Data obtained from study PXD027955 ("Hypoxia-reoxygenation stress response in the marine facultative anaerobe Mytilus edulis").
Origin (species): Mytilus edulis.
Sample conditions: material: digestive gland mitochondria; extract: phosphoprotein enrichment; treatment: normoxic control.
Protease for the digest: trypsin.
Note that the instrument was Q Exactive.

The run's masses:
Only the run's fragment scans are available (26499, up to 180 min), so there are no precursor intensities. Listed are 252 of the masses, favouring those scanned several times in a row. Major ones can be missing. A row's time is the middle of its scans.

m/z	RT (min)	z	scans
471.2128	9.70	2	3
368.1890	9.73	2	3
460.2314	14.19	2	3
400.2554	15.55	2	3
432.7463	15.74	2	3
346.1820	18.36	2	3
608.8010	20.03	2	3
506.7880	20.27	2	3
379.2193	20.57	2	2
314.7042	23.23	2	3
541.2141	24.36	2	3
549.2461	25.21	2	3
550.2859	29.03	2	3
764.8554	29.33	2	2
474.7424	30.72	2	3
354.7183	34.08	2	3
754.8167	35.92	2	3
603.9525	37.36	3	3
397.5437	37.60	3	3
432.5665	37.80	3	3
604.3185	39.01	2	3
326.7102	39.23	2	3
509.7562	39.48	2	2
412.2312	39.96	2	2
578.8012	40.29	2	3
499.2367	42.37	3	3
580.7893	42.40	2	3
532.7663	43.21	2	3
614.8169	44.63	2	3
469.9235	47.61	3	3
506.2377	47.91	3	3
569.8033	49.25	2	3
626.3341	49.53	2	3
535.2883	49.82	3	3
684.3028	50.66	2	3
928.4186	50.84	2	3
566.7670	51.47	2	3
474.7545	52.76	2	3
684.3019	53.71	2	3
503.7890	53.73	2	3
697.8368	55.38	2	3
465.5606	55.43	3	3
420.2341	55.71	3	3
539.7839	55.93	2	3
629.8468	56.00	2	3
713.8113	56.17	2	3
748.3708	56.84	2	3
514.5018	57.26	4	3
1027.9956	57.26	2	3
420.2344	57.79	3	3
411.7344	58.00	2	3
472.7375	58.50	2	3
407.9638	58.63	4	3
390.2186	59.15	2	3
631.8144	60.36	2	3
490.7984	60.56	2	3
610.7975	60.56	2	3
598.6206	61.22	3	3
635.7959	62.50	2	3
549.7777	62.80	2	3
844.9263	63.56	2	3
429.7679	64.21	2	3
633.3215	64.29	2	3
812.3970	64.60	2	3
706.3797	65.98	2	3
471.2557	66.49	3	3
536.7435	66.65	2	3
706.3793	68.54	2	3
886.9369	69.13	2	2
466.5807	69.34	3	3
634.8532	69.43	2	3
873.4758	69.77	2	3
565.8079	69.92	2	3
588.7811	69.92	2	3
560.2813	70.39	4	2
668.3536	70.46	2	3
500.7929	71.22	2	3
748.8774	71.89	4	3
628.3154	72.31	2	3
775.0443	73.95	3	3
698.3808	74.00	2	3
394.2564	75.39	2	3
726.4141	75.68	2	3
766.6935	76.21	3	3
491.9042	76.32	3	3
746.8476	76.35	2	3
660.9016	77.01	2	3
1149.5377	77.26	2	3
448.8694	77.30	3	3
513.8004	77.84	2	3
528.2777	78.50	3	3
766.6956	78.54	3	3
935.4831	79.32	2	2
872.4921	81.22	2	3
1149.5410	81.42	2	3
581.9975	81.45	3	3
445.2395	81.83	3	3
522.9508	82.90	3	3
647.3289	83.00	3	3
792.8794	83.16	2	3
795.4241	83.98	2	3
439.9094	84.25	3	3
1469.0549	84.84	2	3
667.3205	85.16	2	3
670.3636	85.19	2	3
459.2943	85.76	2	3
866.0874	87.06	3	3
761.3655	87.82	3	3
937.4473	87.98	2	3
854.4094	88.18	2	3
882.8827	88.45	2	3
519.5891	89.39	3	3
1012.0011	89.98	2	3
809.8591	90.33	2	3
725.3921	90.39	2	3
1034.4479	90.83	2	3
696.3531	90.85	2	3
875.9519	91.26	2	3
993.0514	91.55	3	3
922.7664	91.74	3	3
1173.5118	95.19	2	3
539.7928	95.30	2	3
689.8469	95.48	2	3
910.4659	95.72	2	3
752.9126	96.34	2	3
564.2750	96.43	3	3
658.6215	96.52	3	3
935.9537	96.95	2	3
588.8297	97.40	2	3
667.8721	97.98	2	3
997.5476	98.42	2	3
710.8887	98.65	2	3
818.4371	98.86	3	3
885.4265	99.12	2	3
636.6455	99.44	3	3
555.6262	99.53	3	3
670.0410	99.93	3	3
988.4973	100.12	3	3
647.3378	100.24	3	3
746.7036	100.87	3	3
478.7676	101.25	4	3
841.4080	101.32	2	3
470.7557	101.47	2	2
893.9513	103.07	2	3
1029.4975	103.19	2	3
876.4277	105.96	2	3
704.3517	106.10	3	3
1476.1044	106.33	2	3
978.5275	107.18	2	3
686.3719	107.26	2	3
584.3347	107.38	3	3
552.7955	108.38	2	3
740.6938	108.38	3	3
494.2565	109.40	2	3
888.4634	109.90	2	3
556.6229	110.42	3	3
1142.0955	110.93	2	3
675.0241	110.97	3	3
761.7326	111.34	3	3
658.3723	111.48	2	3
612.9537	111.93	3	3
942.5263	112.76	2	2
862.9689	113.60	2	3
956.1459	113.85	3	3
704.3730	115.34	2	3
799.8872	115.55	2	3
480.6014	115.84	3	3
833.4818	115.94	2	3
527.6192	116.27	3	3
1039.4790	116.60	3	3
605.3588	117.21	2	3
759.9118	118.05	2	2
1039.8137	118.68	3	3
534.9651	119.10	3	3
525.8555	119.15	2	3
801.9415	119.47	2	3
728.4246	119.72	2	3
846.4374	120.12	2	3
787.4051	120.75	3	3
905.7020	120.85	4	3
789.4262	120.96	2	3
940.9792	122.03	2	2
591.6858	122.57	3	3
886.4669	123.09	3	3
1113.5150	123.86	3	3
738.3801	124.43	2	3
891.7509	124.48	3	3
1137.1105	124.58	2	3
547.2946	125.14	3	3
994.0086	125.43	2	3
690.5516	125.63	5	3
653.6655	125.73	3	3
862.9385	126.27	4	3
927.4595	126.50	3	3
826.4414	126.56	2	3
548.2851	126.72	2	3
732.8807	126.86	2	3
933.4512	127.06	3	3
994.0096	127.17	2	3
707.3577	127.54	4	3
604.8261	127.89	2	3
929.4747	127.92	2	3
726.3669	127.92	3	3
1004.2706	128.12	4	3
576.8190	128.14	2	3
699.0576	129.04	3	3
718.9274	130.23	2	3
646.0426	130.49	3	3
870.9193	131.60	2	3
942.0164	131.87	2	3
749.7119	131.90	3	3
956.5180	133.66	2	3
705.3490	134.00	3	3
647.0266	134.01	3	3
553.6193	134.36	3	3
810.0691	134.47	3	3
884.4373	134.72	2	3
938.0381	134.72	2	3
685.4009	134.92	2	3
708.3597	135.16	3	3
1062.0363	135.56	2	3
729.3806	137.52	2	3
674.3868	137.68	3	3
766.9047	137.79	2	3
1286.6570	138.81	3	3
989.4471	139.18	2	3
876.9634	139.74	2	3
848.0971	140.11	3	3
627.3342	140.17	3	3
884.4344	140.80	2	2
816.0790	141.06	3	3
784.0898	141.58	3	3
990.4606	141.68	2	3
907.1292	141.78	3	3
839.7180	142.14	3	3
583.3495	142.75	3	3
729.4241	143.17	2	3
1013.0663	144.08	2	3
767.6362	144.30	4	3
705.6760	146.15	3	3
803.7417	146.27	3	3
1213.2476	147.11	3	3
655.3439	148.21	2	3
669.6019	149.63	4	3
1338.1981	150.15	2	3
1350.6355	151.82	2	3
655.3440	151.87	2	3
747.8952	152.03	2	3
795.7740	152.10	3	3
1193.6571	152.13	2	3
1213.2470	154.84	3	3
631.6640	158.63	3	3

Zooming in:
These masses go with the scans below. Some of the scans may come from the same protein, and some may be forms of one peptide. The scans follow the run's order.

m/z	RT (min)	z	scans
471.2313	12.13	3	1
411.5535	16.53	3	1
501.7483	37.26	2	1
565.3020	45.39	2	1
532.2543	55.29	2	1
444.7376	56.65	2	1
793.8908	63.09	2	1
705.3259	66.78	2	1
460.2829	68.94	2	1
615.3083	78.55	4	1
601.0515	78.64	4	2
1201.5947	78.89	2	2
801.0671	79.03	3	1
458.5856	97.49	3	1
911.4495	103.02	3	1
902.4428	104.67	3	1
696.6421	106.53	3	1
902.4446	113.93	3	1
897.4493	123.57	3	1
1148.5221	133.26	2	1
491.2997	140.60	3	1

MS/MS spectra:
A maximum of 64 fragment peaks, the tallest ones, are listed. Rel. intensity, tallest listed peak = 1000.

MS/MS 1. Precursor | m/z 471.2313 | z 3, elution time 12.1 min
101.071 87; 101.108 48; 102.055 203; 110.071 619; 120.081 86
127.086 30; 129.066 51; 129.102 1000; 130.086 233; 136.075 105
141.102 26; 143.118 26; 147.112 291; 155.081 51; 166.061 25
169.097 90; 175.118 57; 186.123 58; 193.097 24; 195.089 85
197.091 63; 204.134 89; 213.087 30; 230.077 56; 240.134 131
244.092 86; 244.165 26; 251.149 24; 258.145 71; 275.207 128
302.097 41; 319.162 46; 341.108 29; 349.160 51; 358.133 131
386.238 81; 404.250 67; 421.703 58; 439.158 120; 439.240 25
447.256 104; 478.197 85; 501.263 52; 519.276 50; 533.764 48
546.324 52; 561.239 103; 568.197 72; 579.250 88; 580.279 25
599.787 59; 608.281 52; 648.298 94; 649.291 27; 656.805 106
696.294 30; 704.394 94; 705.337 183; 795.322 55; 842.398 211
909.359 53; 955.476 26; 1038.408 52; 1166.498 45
Matched peaks:
immonium K	101.108
immonium E	102.055
immonium H	110.071
y1-H2O	129.102
y1-NH3	130.086
y1	147.112
y2-H2O	186.123
b2	195.089
y2	204.134
int(SAV-H2O)	240.134
int(SAV)	258.145
y3	319.162
b4	349.160
int(SAVK)	386.238
y4	447.256
b5	478.197
y5	546.324
b6-H2O	561.239
b6	579.250
y7	704.394
b8	795.322
Candidate: HGPGETESAVKDGK
Probability: 0.99
Source protein: Palmitoyltransferase (MEDL_30590, A0A8S3SEB9)
Likely interfering peptide: VNDQLHGEDEKK (3+, m/z 471.23): y2 275.207, y3 404.250, y4 519.276, y6 705.337, y7 842.398, y8 955.476

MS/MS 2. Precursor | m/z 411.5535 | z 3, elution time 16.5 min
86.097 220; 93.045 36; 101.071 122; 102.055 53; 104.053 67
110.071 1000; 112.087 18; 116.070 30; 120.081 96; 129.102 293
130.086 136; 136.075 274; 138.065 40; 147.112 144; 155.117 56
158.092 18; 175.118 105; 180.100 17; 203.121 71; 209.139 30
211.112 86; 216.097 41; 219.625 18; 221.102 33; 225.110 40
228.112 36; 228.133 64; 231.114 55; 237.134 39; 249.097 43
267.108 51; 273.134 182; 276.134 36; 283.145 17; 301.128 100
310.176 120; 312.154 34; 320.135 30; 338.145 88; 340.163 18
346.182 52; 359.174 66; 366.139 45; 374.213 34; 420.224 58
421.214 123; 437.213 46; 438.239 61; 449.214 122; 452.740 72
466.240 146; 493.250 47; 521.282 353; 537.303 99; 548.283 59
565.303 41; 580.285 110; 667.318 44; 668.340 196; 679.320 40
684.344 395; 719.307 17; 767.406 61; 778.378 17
Matched peaks:
immonium Q	101.071
immonium E	102.055
immonium M	104.053
immonium H	110.071
y1-H2O	129.102
y1-NH3	130.086
immonium Y	136.075
y1	147.112
int(VM-CO)	203.121
int(HV-CO)	209.139
y3++	219.625
b4-NH3++	225.110
int(VQ)	228.133
int(VM)	231.114
int(HV)	237.134
int(EH-H2O)	249.097
int(EH)	267.108
y2	310.176
b3-NH3	312.154
int(AEH-H2O)	320.135
int(AEH)	338.145
b6-NH3++	340.163
int(MVQ)	359.174
y3-H2O	420.224
y3-NH3	421.214
int(AEHV)	437.213
y3	438.239
b4-NH3	449.214
y7++	452.740
b4	466.240
y4	537.303
b5-NH3	548.283
b5	565.303
y5	668.340
b6-NH3	679.320
y6	767.406
b7-NH3	778.378
Candidate: KAEHVMVQYK
Probability: 0.99
Source protein: UspA domain-containing protein (MEDL_40570, A0A8S3TEA9)

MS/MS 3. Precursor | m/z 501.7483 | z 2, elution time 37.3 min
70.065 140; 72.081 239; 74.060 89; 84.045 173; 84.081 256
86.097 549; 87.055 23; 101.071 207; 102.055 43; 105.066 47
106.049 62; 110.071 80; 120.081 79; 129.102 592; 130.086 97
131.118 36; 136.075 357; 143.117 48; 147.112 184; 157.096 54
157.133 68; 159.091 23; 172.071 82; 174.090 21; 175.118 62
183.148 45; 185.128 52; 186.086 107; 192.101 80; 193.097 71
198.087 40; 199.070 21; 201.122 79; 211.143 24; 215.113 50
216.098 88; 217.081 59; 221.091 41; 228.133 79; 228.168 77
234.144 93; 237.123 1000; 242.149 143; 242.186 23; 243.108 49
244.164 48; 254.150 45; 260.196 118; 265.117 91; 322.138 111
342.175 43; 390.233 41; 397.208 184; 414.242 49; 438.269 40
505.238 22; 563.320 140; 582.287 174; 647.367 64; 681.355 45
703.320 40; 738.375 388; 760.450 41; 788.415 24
Matched peaks:
immonium V	72.081
a1	74.060
immonium Q-NH3	84.045
immonium K-NH3	84.081
immonium Q	101.071
y1-H2O	129.102
y1-NH3	130.086
immonium Y	136.075
y1	147.112
int(GV)	157.096
int(GQ)	186.086
int(YG-CO)	193.097
int(YG)	221.091
y2	234.144
a2	237.123
b2	265.117
b3	322.138
int(GVGQ)	342.175
y3	397.208
y5	582.287
y6	681.355
y7	738.375
Candidate: TYGVGQYSK
Probability: 0.99
Source protein: 26S proteasome regulatory subunit 7 (MEDL_42915, A0A8S3T990)
Likely interfering peptide: GGGALSAVAATK (2+, m/z 501.78): b3 172.071, b4 243.108, y4 390.233, y7 647.367, y8 760.450

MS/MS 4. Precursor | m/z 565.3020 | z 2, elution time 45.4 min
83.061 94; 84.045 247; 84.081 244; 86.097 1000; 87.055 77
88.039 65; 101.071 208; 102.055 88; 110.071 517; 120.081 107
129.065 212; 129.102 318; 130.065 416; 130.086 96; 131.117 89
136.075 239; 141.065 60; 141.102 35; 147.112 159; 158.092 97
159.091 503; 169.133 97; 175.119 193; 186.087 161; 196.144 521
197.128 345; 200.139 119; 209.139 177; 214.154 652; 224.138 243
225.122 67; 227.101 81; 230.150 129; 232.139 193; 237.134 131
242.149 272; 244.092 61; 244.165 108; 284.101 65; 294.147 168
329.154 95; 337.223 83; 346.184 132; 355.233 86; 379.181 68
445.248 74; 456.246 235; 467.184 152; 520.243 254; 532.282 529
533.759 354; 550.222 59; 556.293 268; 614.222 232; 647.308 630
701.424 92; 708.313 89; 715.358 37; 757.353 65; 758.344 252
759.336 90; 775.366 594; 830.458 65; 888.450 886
Matched peaks:
immonium Q-NH3	84.045
immonium L/I	86.097
immonium N	87.055
immonium D	88.039
a1	101.071
y1-NH3	158.092
y1	175.119
a2	214.154
b2-H2O	224.138
b2-NH3	225.122
y2	232.139
b2	242.149
int(QD)	244.092
y3-NH3	329.154
b3-H2O	337.223
y3	346.184
b3	355.233
y7-H2O++	379.181
y4	445.248
y5	532.282
p-H2O++	556.293
y6	647.308
y7-H2O	757.353
y7-NH3	758.344
y7	775.366
y8	888.450
Candidate: QILQDSVNGR
Probability: 0.99
Source protein: 3-dehydrosphinganine reductase (MEDL_9313, A0A8S3QGA2)

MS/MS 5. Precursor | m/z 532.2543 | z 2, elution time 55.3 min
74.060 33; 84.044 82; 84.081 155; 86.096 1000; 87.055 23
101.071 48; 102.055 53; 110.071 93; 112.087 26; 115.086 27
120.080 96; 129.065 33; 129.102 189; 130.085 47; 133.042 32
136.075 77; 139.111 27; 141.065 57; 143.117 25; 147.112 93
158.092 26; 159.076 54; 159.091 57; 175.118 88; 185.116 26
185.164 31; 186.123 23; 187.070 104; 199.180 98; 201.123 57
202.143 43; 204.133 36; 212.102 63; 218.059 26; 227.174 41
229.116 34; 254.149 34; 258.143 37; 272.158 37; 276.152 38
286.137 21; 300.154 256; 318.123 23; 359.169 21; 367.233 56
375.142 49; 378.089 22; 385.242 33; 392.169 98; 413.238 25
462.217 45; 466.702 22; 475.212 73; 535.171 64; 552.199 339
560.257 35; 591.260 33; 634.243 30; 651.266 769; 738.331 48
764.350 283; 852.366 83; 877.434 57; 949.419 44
Matched peaks:
immonium L/I	86.096
immonium R-NH3	112.087
immonium C(cam)	133.042
y1-NH3	158.092
a2	159.076
y1	175.118
b2	187.070
int(LI-CO)	199.180
int(DL-CO)	201.123
int(C[+57.0215]G)	218.059
int(LI)	227.174
int(DL)	229.116
a3	272.158
b3	300.154
y2-NH3	318.123
y3-NH3	375.142
int(C[+57.0215]GC[+57.0215])	378.089
a4	385.242
y3	392.169
b4	413.238
y4-NH3	535.171
y4	552.199
y5-NH3	634.243
y5	651.266
y6	764.350
y7	877.434
Candidate: ADLIVC[+57.0215]GC[+57.0215]R
Probability: 0.99
Source protein: UspA domain-containing protein (MEDL_40570, A0A8S3TEA9)

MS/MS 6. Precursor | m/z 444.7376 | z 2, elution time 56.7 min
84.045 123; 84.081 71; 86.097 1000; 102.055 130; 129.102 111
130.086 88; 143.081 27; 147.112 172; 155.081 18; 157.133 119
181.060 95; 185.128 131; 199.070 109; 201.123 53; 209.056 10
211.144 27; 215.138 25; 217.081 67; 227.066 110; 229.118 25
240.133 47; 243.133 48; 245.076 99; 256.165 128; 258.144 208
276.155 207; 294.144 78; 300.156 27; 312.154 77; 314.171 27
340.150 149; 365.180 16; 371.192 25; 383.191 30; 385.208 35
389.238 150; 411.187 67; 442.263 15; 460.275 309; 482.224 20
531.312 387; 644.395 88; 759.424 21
Matched peaks:
immonium E-H2O	84.045
immonium K-NH3	84.081
immonium L/I	86.097
a1	102.055
y1-H2O	129.102
y1-NH3	130.086
int(AA)	143.081
y1	147.112
int(LA-CO)	157.133
int(LA)	185.128
int(DL-CO)	201.123
int(LE-CO)	215.138
a2	217.081
b2-H2O	227.066
int(DL)	229.118
int(LE)	243.133
b2	245.076
int(LAA)	256.165
y2-H2O	258.144
y2	276.155
int(DLA)	300.156
int(ALE)	314.171
b3-H2O	340.150
int(DLAA)	371.192
int(AALE)	385.208
y3	389.238
b4-H2O	411.187
y4-H2O	442.263
y4	460.275
b5-H2O	482.224
y5	531.312
y6	644.395
y7	759.424
Candidate: EDLAALEK
Probability: 0.99
Source protein: Tubulin alpha chain (MEDL_40652, A0A8S3TAK1)

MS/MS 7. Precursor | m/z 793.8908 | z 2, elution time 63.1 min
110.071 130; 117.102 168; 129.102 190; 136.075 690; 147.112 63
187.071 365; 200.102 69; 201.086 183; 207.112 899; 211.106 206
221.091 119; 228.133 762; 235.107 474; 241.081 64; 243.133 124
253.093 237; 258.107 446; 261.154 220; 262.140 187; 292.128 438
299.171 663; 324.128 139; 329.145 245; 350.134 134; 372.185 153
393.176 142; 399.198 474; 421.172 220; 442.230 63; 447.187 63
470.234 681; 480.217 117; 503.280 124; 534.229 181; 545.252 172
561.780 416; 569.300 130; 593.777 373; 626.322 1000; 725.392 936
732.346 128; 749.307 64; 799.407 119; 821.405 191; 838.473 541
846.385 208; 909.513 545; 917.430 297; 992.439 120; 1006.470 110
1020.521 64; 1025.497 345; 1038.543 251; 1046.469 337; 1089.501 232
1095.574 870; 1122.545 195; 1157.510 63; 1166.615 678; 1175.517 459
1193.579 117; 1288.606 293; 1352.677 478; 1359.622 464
Matched peaks:
immonium H	110.071
y1-H2O	129.102
immonium Y	136.075
y1	147.112
int(GE)	187.071
int(EA)	201.086
a2	207.112
int(YG)	221.091
int(GVA)	228.133
b2	235.107
int(HD)	253.093
int(GEA)	258.107
y2	262.140
b3	292.128
int(AHD)	324.128
int(AGEA)	329.145
int(YGE)	350.134
a4	393.176
y3	399.198
b4	421.172
y4	470.234
y5	569.300
y6	626.322
y7	725.392
b8	749.307
y8	838.473
y9	909.513
y11	1095.574
y12	1166.615
y14	1352.677
Candidate: AYGEAGEAIVGVAHDK
Probability: 0.99
Source protein: UspA domain-containing protein (MEDL_40570, A0A8S3TEA9)

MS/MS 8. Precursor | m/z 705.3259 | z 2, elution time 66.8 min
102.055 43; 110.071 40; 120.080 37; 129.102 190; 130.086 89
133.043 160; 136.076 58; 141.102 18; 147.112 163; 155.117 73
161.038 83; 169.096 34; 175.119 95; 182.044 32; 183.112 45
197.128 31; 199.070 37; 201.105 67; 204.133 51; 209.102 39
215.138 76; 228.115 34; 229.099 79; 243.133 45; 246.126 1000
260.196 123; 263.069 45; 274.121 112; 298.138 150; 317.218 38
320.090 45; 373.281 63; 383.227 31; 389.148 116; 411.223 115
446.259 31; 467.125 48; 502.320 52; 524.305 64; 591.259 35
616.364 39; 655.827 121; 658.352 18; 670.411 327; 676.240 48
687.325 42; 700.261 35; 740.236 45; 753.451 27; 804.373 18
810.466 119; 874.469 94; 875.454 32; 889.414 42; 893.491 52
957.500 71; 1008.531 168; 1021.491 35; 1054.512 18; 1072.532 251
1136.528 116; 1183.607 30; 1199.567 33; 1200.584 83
Matched peaks:
immonium E	102.055
y1-H2O	129.102
y1-NH3	130.086
a1	133.043
int(PA-CO)	141.102
y1	147.112
int(PA)	169.096
int(EI-CO)	215.138
int(EI)	243.133
a2	246.126
y2	260.196
int(DM[+15.9949])	263.069
b2	274.121
int(PAE)	298.138
int(DM[+15.9949]G)	320.090
y3	373.281
b3	389.148
int(PAEI)	411.223
int(DM[+15.9949]GM[+15.9949])	467.125
y4	502.320
int(PAEIL)	524.305
y6	670.411
b6-CH4SO	676.240
b6	740.236
y7-CH4SO	753.451
y8-CH4SO	810.466
y8	874.469
y9-CH4SO	957.500
y9	1021.491
y10-CH4SO	1072.532
y10	1136.528
Candidate: C[+57.0215]IDM[+15.9949]GM[+15.9949]PAEILK
Probability: 0.99
Source protein: UspA domain-containing protein (MEDL_40570, A0A8S3TEA9)

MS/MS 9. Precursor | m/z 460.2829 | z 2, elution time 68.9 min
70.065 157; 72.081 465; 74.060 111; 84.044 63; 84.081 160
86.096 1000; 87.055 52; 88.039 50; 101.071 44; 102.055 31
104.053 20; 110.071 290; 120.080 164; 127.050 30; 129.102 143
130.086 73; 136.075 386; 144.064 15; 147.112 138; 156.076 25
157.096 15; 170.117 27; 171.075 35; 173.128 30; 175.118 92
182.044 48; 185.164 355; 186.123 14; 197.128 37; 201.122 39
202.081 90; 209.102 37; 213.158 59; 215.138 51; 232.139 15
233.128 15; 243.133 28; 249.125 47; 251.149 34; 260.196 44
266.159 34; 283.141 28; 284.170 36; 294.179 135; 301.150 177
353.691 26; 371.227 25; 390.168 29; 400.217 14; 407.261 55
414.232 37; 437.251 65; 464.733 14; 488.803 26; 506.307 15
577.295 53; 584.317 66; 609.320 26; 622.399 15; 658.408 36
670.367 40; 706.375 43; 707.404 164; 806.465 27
Matched peaks:
immonium V	72.081
immonium K-NH3	84.081
immonium L/I	86.096
immonium N	87.055
immonium F	120.080
y1-H2O	129.102
y1-NH3	130.086
y1	147.112
a2	185.164
int(SN)	202.081
b2	213.158
int(VSN-H2O)	283.141
y2	294.179
int(VSN)	301.150
int(VSNV)	400.217
y3	407.261
b4	414.232
y6	707.404
y7	806.465
Candidate: LVSNVIFK
Probability: 0.99
Source protein: Uncharacterized protein (MEDL_39259, A0A8S3T2V2)

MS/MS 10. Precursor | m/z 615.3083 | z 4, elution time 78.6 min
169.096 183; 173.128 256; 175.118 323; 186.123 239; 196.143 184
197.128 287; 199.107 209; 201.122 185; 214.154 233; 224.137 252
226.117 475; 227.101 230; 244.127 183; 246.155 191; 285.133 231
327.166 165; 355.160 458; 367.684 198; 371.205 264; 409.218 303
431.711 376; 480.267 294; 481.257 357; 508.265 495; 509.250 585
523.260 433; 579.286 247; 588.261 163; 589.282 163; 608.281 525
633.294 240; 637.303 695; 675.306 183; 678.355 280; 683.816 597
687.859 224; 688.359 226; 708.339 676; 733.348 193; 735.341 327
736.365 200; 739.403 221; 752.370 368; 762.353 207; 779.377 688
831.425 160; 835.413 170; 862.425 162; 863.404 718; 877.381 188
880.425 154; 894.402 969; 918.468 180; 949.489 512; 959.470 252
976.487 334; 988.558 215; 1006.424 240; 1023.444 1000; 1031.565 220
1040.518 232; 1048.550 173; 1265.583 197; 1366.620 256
Matched peaks:
int(VT-CO)	173.128
y1	175.118
int(PE-CO)	199.107
int(VT)	201.122
a2	214.154
b2-H2O	224.137
int(PE)	227.101
y2	246.155
int(FH)	285.133
int(PEQ)	355.160
b6-H2O++	367.684
b3-H2O	371.205
y3	409.218
b7-H2O++	431.711
b4-H2O	508.265
b4-NH3	509.250
y4	523.260
y11++	633.294
y5	637.303
y12-NH3++	675.306
y12++	683.816
y6	708.339
y13++	733.348
b6-NH3	735.341
b6	752.370
y7-NH3	762.353
y7	779.377
b7-H2O	862.425
b7-NH3	863.404
y8-NH3	877.381
b7	880.425
y8	894.402
b17-H2O++	959.470
b8-NH3	976.487
y9-NH3	1006.424
y9	1023.444
y11	1265.583
y12	1366.620
Candidate: QLFHPEQLVTGK[+57.0215]EDAANNYAR
Probability: 0.75
Other candidates: none of these, probability 0.25
Source protein: Tubulin alpha chain (MEDL_40652, A0A8S3TAK1), if the peptide is right

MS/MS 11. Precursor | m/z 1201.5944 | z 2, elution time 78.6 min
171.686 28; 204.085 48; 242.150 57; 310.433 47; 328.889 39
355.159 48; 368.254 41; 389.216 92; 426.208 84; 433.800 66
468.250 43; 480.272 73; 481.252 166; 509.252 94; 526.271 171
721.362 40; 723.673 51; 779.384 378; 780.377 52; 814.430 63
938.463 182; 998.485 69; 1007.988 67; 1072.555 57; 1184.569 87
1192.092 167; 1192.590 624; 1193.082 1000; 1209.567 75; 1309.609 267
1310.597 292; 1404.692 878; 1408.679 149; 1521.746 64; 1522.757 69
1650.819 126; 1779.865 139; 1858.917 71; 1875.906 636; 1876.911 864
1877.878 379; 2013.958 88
Matched peaks:
b2	242.150
int(PEQ)	355.159
b3	389.216
b4-NH3	509.252
b4	526.271
y7	779.384
y17++	938.463
y18-NH3++	998.485
p-H2O++	1192.092
p-NH3++	1192.590
p-NH3++ 13C	1193.082
y12	1309.609
y13	1408.679
y14	1521.746
y14 13C	1522.757
y17-NH3	1858.917
y17	1875.906
y17 13C	1876.911
Candidate: QLFHPEQLVTGKEDAANNYAR isolated at M+1
Probability: 0.65
Other candidates: QLFHPEQ[+0.9840]LVTGKEDAANNYAR, probability 0.20
Source protein: Tubulin alpha chain (MEDL_40652, A0A8S3TAK1)

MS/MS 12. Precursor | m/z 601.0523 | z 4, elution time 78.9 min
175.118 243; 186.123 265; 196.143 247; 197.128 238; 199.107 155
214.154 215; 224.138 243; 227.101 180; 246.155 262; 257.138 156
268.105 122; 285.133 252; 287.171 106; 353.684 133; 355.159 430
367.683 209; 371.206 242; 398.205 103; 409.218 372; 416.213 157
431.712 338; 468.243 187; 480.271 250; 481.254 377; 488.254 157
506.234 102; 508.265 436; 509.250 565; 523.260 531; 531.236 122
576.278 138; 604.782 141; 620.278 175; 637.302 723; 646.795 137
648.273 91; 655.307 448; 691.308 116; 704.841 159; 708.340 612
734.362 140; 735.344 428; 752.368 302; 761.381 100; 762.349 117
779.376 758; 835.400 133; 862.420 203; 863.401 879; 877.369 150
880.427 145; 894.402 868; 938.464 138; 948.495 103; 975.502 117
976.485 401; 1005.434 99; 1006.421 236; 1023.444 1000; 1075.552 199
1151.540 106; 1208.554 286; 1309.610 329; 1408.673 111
Matched peaks:
y1	175.118
int(GK)	186.123
int(PE-CO)	199.107
a2	214.154
b2-H2O	224.138
int(PE)	227.101
y2	246.155
int(FH-CO)	257.138
int(FH)	285.133
int(TGK)	287.171
int(PEQ)	355.159
b6-H2O++	367.683
b3-H2O	371.206
y3	409.218
int(TGKE)	416.213
b7-H2O++	431.712
int(PEQL)	468.243
b8-H2O++	488.254
y4-NH3	506.234
b4-H2O	508.265
b4-NH3	509.250
y4	523.260
y10++	576.278
y11++	604.782
y5-NH3	620.278
y5	637.302
y12-NH3++	646.795
y12++	655.307
y6-NH3	691.308
y13++	704.841
y6	708.340
b6-H2O	734.362
b6-NH3	735.344
b6	752.368
y14++	761.381
y7-NH3	762.349
y7	779.376
b7-H2O	862.420
b7-NH3	863.401
y8-NH3	877.369
b7	880.427
y8	894.402
y17++	938.464
b8-H2O	975.502
b8-NH3	976.485
y9-H2O	1005.434
y9-NH3	1006.421
y9	1023.444
b9-NH3	1075.552
y10	1151.540
y11	1208.554
y12	1309.610
y13	1408.673
Candidate: QLFHPEQLVTGKEDAANNYAR
Probability: 0.99
Source protein: Tubulin alpha chain (MEDL_40652, A0A8S3TAK1)

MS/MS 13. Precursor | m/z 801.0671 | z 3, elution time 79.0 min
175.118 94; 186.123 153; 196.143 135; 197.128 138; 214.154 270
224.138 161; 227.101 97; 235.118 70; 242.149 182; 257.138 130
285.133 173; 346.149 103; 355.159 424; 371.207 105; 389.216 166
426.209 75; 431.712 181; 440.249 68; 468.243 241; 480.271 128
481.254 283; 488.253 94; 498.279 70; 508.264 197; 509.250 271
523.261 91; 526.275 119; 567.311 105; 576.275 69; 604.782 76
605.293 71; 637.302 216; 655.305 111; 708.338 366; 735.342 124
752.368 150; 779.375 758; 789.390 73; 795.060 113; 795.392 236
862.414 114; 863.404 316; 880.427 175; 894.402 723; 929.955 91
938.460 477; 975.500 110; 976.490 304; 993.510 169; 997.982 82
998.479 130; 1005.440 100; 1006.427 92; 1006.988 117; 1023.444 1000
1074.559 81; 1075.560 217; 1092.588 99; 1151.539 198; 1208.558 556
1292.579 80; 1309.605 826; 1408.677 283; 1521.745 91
The same neutral mass as scan 12, in a different charge state and at about the same time. Shared peaks include scan 12's y10, y10++, y11, y11++, y12, y12++, y13 and y17++.
Matched peaks:
y1	175.118
int(GK)	186.123
a2	214.154
b2-H2O	224.138
int(PE)	227.101
int(HP)	235.118
b2	242.149
int(FH-CO)	257.138
int(FH)	285.133
int(PEQ)	355.159
b3-H2O	371.207
b3	389.216
b7-H2O++	431.712
int(PEQL)	468.243
b8-H2O++	488.253
a4	498.279
b4-H2O	508.264
b4-NH3	509.250
y4	523.261
b4	526.275
int(PEQLV)	567.311
y10++	576.275
y11++	604.782
y5	637.302
y12++	655.305
y6	708.338
b6-NH3	735.342
b6	752.368
y7	779.375
p-H2O+++	795.060
p-NH3+++	795.392
b7-H2O	862.414
b7-NH3	863.404
b7	880.427
y8	894.402
y17++	938.460
b8-H2O	975.500
b8-NH3	976.490
b8	993.510
y18-H2O++	997.982
y18-NH3++	998.479
y9-H2O	1005.440
y9-NH3	1006.427
y18++	1006.988
y9	1023.444
b9-H2O	1074.559
b9-NH3	1075.560
b9	1092.588
y10	1151.539
y11	1208.558
y12-NH3	1292.579
y12	1309.605
y13	1408.677
y14	1521.745
Candidate: QLFHPEQLVTGKEDAANNYAR
Probability: 0.99
Source protein: Tubulin alpha chain (MEDL_40652, A0A8S3TAK1)

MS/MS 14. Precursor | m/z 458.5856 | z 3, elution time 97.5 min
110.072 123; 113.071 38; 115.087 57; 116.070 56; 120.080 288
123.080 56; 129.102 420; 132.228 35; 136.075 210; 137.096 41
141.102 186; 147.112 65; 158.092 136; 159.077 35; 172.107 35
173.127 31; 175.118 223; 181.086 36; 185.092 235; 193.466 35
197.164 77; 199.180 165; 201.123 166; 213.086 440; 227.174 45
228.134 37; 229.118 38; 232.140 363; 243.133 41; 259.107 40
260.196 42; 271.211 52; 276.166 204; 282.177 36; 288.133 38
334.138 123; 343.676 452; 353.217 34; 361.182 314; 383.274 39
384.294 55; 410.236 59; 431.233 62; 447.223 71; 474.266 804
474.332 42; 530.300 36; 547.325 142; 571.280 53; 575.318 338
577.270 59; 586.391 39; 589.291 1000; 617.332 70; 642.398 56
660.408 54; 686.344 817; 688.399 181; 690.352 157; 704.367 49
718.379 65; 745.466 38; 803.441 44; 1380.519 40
Matched peaks:
immonium F	120.080
y1-NH3	158.092
y1	175.118
int(PD-CO)	185.092
int(PD)	213.086
int(DL)	229.118
y2	232.140
int(IE)	243.133
int(EFG)	334.138
y6++	343.676
b3-H2O	353.217
y3	361.182
int(IEFG)	447.223
y4	474.266
a5	547.325
y5-H2O	571.280
b5	575.318
y5	589.291
a6	660.408
y6	686.344
b6	688.399
Candidate: KIEFGLPDLEGR
Probability: 0.99
Source protein: 26S proteasome regulatory subunit 7 (MEDL_42915, A0A8S3T990)
Likely interfering peptide: LSVLGAITSVQQR (3+, m/z 457.94): b2 201.123, y3 431.233, y4 530.300, y5 617.332, y6 718.379

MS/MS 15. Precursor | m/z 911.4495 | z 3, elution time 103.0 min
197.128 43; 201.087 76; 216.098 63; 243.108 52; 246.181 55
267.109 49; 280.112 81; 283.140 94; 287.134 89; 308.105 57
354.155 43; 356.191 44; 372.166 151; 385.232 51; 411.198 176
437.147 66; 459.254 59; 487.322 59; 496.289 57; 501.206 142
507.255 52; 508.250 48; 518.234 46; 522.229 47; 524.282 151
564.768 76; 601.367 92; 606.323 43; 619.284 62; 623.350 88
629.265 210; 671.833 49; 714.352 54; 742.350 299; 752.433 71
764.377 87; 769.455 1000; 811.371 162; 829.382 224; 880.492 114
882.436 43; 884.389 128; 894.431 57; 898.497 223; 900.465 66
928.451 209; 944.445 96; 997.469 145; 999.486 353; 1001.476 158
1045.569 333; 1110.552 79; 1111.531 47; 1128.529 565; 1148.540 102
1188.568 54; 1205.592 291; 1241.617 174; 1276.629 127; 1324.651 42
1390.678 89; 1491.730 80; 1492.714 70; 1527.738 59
Matched peaks:
int(AE)	201.087
int(TN)	216.098
int(NQ)	243.108
y2	246.181
int(HE)	267.109
int(C[+57.0215]F-CO)	280.112
int(PAN)	283.140
int(TNA)	287.134
int(C[+57.0215]F)	308.105
b3-H2O	354.155
int(NQL)	356.191
b3	372.166
y7++	385.232
int(PANQ)	411.198
int(C[+57.0215]FE)	437.147
y4	487.322
b4	501.206
int(HEQL)	508.250
int(PANQL)	524.282
b10++	564.768
y5	601.367
int(PANQLV)	623.350
b5	629.265
b12++	671.833
a6	714.352
b6	742.350
y7-NH3	752.433
b14++	764.377
y7	769.455
b7-H2O	811.371
b7	829.382
y8-H2O	880.492
y16-NH3++	894.431
y8	898.497
b8	928.451
b9	999.486
y9	1045.569
b10	1128.529
y10-NH3	1188.568
y10	1205.592
b11	1241.617
y11	1276.629
b12-H2O	1324.651
y12	1390.678
y13	1491.730
b14	1527.738
Candidate: AYHEQLSVAEITNAC[+57.0215]FEPANQLVK
Probability: 0.99
Source protein: a variant or close relative of Tubulin alpha chain (MEDL_40652, A0A8S3TAK1)

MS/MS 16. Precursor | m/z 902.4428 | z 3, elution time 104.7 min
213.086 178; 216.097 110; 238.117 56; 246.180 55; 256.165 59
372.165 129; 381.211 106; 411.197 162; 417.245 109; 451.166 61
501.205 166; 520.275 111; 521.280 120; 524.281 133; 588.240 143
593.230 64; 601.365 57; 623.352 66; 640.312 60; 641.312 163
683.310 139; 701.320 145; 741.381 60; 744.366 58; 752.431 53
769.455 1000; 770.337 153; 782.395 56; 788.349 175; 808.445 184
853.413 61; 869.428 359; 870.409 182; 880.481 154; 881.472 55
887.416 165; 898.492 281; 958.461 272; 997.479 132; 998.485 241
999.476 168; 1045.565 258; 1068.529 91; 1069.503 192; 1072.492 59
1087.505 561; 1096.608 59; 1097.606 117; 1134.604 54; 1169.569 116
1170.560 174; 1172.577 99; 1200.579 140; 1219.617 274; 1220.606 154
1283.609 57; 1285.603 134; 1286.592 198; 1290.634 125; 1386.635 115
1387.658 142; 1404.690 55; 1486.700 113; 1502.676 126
Matched peaks:
int(TN)	216.097
y2	246.180
b3	372.165
int(PANQ)	411.197
int(C[+71.0371]FE)	451.166
b4	501.205
int(PANQL)	524.281
b5	588.240
y5	601.365
int(PANQLV)	623.352
b6-H2O	683.310
b6	701.320
y13-H2O++	744.366
y7-NH3	752.431
y7	769.455
b7-H2O	770.337
b7	788.349
b8-H2O	869.428
y8-H2O	880.481
y8-NH3	881.472
b8	887.416
y8	898.492
b9	958.461
y9	1045.565
b10-H2O	1069.503
b10	1087.505
b11	1200.579
y10	1219.617
b12-H2O	1283.609
y11	1290.634
y12-NH3	1387.658
y12	1404.690
b14	1486.700
Candidate: AYHESLSVAEITNAC[+71.0371]FEPANQLVK
Probability: 0.90
Source protein: a variant or close relative of Tubulin alpha chain (MEDL_40652, A0A8S3TAK1)

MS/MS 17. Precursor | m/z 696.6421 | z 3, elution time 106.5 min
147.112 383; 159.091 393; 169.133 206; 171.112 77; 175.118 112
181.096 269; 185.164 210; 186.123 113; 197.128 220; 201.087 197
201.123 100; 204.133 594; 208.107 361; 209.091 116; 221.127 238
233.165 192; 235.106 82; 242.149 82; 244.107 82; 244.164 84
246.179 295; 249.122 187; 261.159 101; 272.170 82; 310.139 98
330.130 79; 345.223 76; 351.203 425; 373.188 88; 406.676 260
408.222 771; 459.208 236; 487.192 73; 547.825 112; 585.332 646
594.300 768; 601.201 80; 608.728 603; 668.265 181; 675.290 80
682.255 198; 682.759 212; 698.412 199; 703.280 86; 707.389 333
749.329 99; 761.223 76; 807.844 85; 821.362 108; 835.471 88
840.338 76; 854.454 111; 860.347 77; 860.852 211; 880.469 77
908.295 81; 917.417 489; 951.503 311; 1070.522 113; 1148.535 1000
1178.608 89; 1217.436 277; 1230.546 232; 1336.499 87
Matched peaks: no ion series assigned
Candidate: none found

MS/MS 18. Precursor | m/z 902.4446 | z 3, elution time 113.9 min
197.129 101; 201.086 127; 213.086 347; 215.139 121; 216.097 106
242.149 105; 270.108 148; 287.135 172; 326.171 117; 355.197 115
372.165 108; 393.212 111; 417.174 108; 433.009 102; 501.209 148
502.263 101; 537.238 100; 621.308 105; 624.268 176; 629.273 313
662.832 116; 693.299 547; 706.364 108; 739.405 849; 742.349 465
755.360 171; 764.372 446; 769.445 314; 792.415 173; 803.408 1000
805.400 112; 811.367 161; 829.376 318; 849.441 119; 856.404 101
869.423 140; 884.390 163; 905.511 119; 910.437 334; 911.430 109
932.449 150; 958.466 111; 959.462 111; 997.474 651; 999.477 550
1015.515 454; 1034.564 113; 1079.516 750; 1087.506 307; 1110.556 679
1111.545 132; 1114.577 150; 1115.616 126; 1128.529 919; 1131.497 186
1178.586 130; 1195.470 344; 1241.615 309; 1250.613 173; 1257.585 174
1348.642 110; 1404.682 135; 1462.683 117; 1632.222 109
Matched peaks:
int(IT-H2O)	197.129
int(AE)	201.086
int(IT)	215.139
int(TN)	216.097
int(QL)	242.149
int(TNA)	287.135
b3	372.165
y3	393.212
b4	501.209
b11++	621.308
b5	629.273
b12-H2O++	662.832
y7-CH4SO	739.405
b6	742.349
b14-H2O++	755.360
b14++	764.372
y7	803.408
b15-NH3++	805.400
b7-H2O	811.367
b7	829.376
b8-H2O	910.437
b8-NH3	911.430
y8	932.449
b9	999.477
y9-CH4SO	1015.515
y9	1079.516
b10	1128.529
y10	1178.586
b11	1241.615
Candidate: AYHEQLSVAEITNAVFEPANQM[+15.9949]VK
Probability: 0.99
Source protein: Tubulin alpha chain (MEDL_40652, A0A8S3TAK1)

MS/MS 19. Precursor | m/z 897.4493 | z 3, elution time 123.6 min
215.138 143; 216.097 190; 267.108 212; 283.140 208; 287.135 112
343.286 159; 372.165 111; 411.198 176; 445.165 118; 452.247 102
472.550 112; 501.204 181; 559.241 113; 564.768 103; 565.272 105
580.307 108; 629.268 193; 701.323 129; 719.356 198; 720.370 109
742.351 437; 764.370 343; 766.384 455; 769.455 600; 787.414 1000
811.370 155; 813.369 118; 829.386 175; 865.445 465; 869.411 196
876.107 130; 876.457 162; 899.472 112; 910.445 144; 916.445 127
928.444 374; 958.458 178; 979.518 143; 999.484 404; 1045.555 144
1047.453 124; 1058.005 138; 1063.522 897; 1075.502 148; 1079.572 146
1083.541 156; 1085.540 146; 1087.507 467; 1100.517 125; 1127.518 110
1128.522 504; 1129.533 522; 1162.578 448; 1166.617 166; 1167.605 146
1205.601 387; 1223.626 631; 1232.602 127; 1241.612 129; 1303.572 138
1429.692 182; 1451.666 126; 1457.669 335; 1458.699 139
Matched peaks:
int(IT)	215.138
int(TN)	216.097
int(HE)	267.108
int(PAN)	283.140
int(TNA)	287.135
b3	372.165
int(PANQ)	411.198
b4	501.204
b10++	564.768
b10++ 13C	565.272
b5	629.268
b6	742.351
b14++	764.370
y7	787.414
b7-H2O	811.370
b7	829.386
b8-H2O	910.445
y8	916.445
b8	928.444
b9	999.484
y9	1063.522
b10	1128.522
b10 13C	1129.533
y10	1162.578
b11-H2O	1223.626
b11	1241.612
Candidate: AYHEQLSVAEITNAVFEPANQMVK isolated at M+1
Probability: 0.98
Source protein: Tubulin alpha chain (MEDL_40652, A0A8S3TAK1)

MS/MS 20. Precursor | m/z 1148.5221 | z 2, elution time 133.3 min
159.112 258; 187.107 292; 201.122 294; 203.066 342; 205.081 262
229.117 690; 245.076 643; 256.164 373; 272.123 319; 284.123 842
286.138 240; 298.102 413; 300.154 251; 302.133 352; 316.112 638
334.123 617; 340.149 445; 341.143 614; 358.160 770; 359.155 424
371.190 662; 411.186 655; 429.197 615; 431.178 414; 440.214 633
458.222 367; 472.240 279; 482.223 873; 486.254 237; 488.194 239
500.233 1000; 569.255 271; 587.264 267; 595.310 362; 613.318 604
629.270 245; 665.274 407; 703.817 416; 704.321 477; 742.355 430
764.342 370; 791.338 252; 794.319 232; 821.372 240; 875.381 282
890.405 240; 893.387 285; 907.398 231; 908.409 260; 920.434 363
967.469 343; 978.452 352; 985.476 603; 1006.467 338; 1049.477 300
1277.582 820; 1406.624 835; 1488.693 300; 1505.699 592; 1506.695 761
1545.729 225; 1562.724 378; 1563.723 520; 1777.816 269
Matched peaks:
int(SV-CO)	159.112
int(SV)	187.107
int(DL-CO)	201.122
int(DS)	203.066
y2	205.081
int(DL)	229.117
b2	245.076
int(LAA)	256.164
int(GVD)	272.123
int(VDS-H2O)	284.123
int(EVG)	286.138
int(DLA)	300.154
int(VDS)	302.133
y3-H2O	316.112
y3	334.123
b3-H2O	340.149
b3	358.160
int(GVDS)	359.155
int(DLAA)	371.190
b4-H2O	411.186
b4	429.197
int(DSVE)	431.178
a5	472.240
b5-H2O	482.223
int(LEKD)	486.254
b5	500.233
b6-H2O	595.310
b6	613.318
b12++	703.817
b12++ 13C	704.321
b7	742.355
y8	791.338
y9	890.405
b9-H2O	967.469
b9	985.476
b11	1277.582
b12	1406.624
b13	1505.699
b13 13C	1506.695
b14	1562.724
b14 13C	1563.723
Candidate: EDLAALEKDYEEVGVDSVEGE
Probability: 0.99
Source protein: Tubulin alpha chain (MEDL_40652, A0A8S3TAK1)

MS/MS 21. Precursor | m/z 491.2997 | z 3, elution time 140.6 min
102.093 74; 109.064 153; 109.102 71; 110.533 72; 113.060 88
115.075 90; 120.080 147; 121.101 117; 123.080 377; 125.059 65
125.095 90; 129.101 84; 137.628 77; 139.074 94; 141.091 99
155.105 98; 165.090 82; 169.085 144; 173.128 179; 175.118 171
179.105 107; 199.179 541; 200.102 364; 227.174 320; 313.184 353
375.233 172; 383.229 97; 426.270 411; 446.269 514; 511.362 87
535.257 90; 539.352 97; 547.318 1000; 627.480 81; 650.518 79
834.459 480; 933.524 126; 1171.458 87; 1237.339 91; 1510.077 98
Matched peaks:
y1	175.118
a2	199.179
int(AQ)	200.102
b2	227.174
int(IAQ)	313.184
y3	375.233
b4	426.270
y4	446.269
b5	539.352
y5	547.318
y8	834.459
y9	933.524
Candidate: LIAQIVSSITASLR
Probability: 0.99
Source protein: Tubulin alpha chain (MEDL_40652, A0A8S3TAK1)

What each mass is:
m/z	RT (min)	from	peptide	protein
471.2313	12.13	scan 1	HGPGETESAVKDGK	Palmitoyltransferase (A0A8S3SEB9)
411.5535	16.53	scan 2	KAEHVMVQYK	UspA domain-containing protein (A0A8S3TEA9)
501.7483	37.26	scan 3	TYGVGQYSK	26S proteasome regulatory subunit 7 (A0A8S3T990)
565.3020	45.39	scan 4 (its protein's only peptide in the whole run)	QILQDSVNGR	3-dehydrosphinganine reductase (A0A8S3QGA2) (rests on one peptide)
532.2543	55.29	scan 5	ADLIVC[+57.0215]GC[+57.0215]R	UspA domain-containing protein (A0A8S3TEA9)
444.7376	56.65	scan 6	EDLAALEK	Tubulin alpha chain (A0A8S3TAK1)
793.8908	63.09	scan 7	AYGEAGEAIVGVAHDK	UspA domain-containing protein (A0A8S3TEA9)
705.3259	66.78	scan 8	C[+57.0215]IDM[+15.9949]GM[+15.9949]PAEILK	UspA domain-containing protein (A0A8S3TEA9)
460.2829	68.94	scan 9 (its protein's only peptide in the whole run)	LVSNVIFK	Uncharacterized protein (A0A8S3T2V2) (rests on one peptide)
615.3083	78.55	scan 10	QLFHPEQLVTGK[+57.0215]EDAANNYAR (uncertain)	Tubulin alpha chain (A0A8S3TAK1), if the peptide is right
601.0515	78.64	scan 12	QLFHPEQLVTGKEDAANNYAR	Tubulin alpha chain (A0A8S3TAK1)
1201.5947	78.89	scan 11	QLFHPEQLVTGKEDAANNYAR isolated at M+1 (uncertain)	Tubulin alpha chain (A0A8S3TAK1)
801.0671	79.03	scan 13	QLFHPEQLVTGKEDAANNYAR	Tubulin alpha chain (A0A8S3TAK1)
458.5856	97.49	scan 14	KIEFGLPDLEGR	26S proteasome regulatory subunit 7 (A0A8S3T990)
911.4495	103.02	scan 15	AYHEQLSVAEITNAC[+57.0215]FEPANQLVK	a variant or close relative of Tubulin alpha chain (A0A8S3TAK1)
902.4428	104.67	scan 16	AYHESLSVAEITNAC[+71.0371]FEPANQLVK	a variant or close relative of Tubulin alpha chain (A0A8S3TAK1)
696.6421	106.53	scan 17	unlabelled	-
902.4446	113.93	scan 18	AYHEQLSVAEITNAVFEPANQM[+15.9949]VK	Tubulin alpha chain (A0A8S3TAK1)
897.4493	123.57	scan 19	AYHEQLSVAEITNAVFEPANQMVK isolated at M+1	Tubulin alpha chain (A0A8S3TAK1)
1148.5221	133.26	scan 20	EDLAALEKDYEEVGVDSVEGE	Tubulin alpha chain (A0A8S3TAK1)
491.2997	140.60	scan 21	LIAQIVSSITASLR	Tubulin alpha chain (A0A8S3TAK1)

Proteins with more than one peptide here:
- Scans 2, 5, 7 and 8: 4 peptides of UspA domain-containing protein (MEDL_40570, A0A8S3TEA9). These scans cover residues 77-86, 89-116 and 118-126 of its 157 residues.
- Scans 3 and 14: 2 peptides of 26S proteasome regulatory subunit 7 (MEDL_42915, A0A8S3T990). These scans cover residues 37-45 and 342-353 of its 435 residues.
- Scans 6, 11, 12, 13, 15, 16, 18, 19, 20 and 21: 7 peptides of Tubulin alpha chain (MEDL_40652, A0A8S3TAK1) or of its close relatives. Scan 10 may belong here too.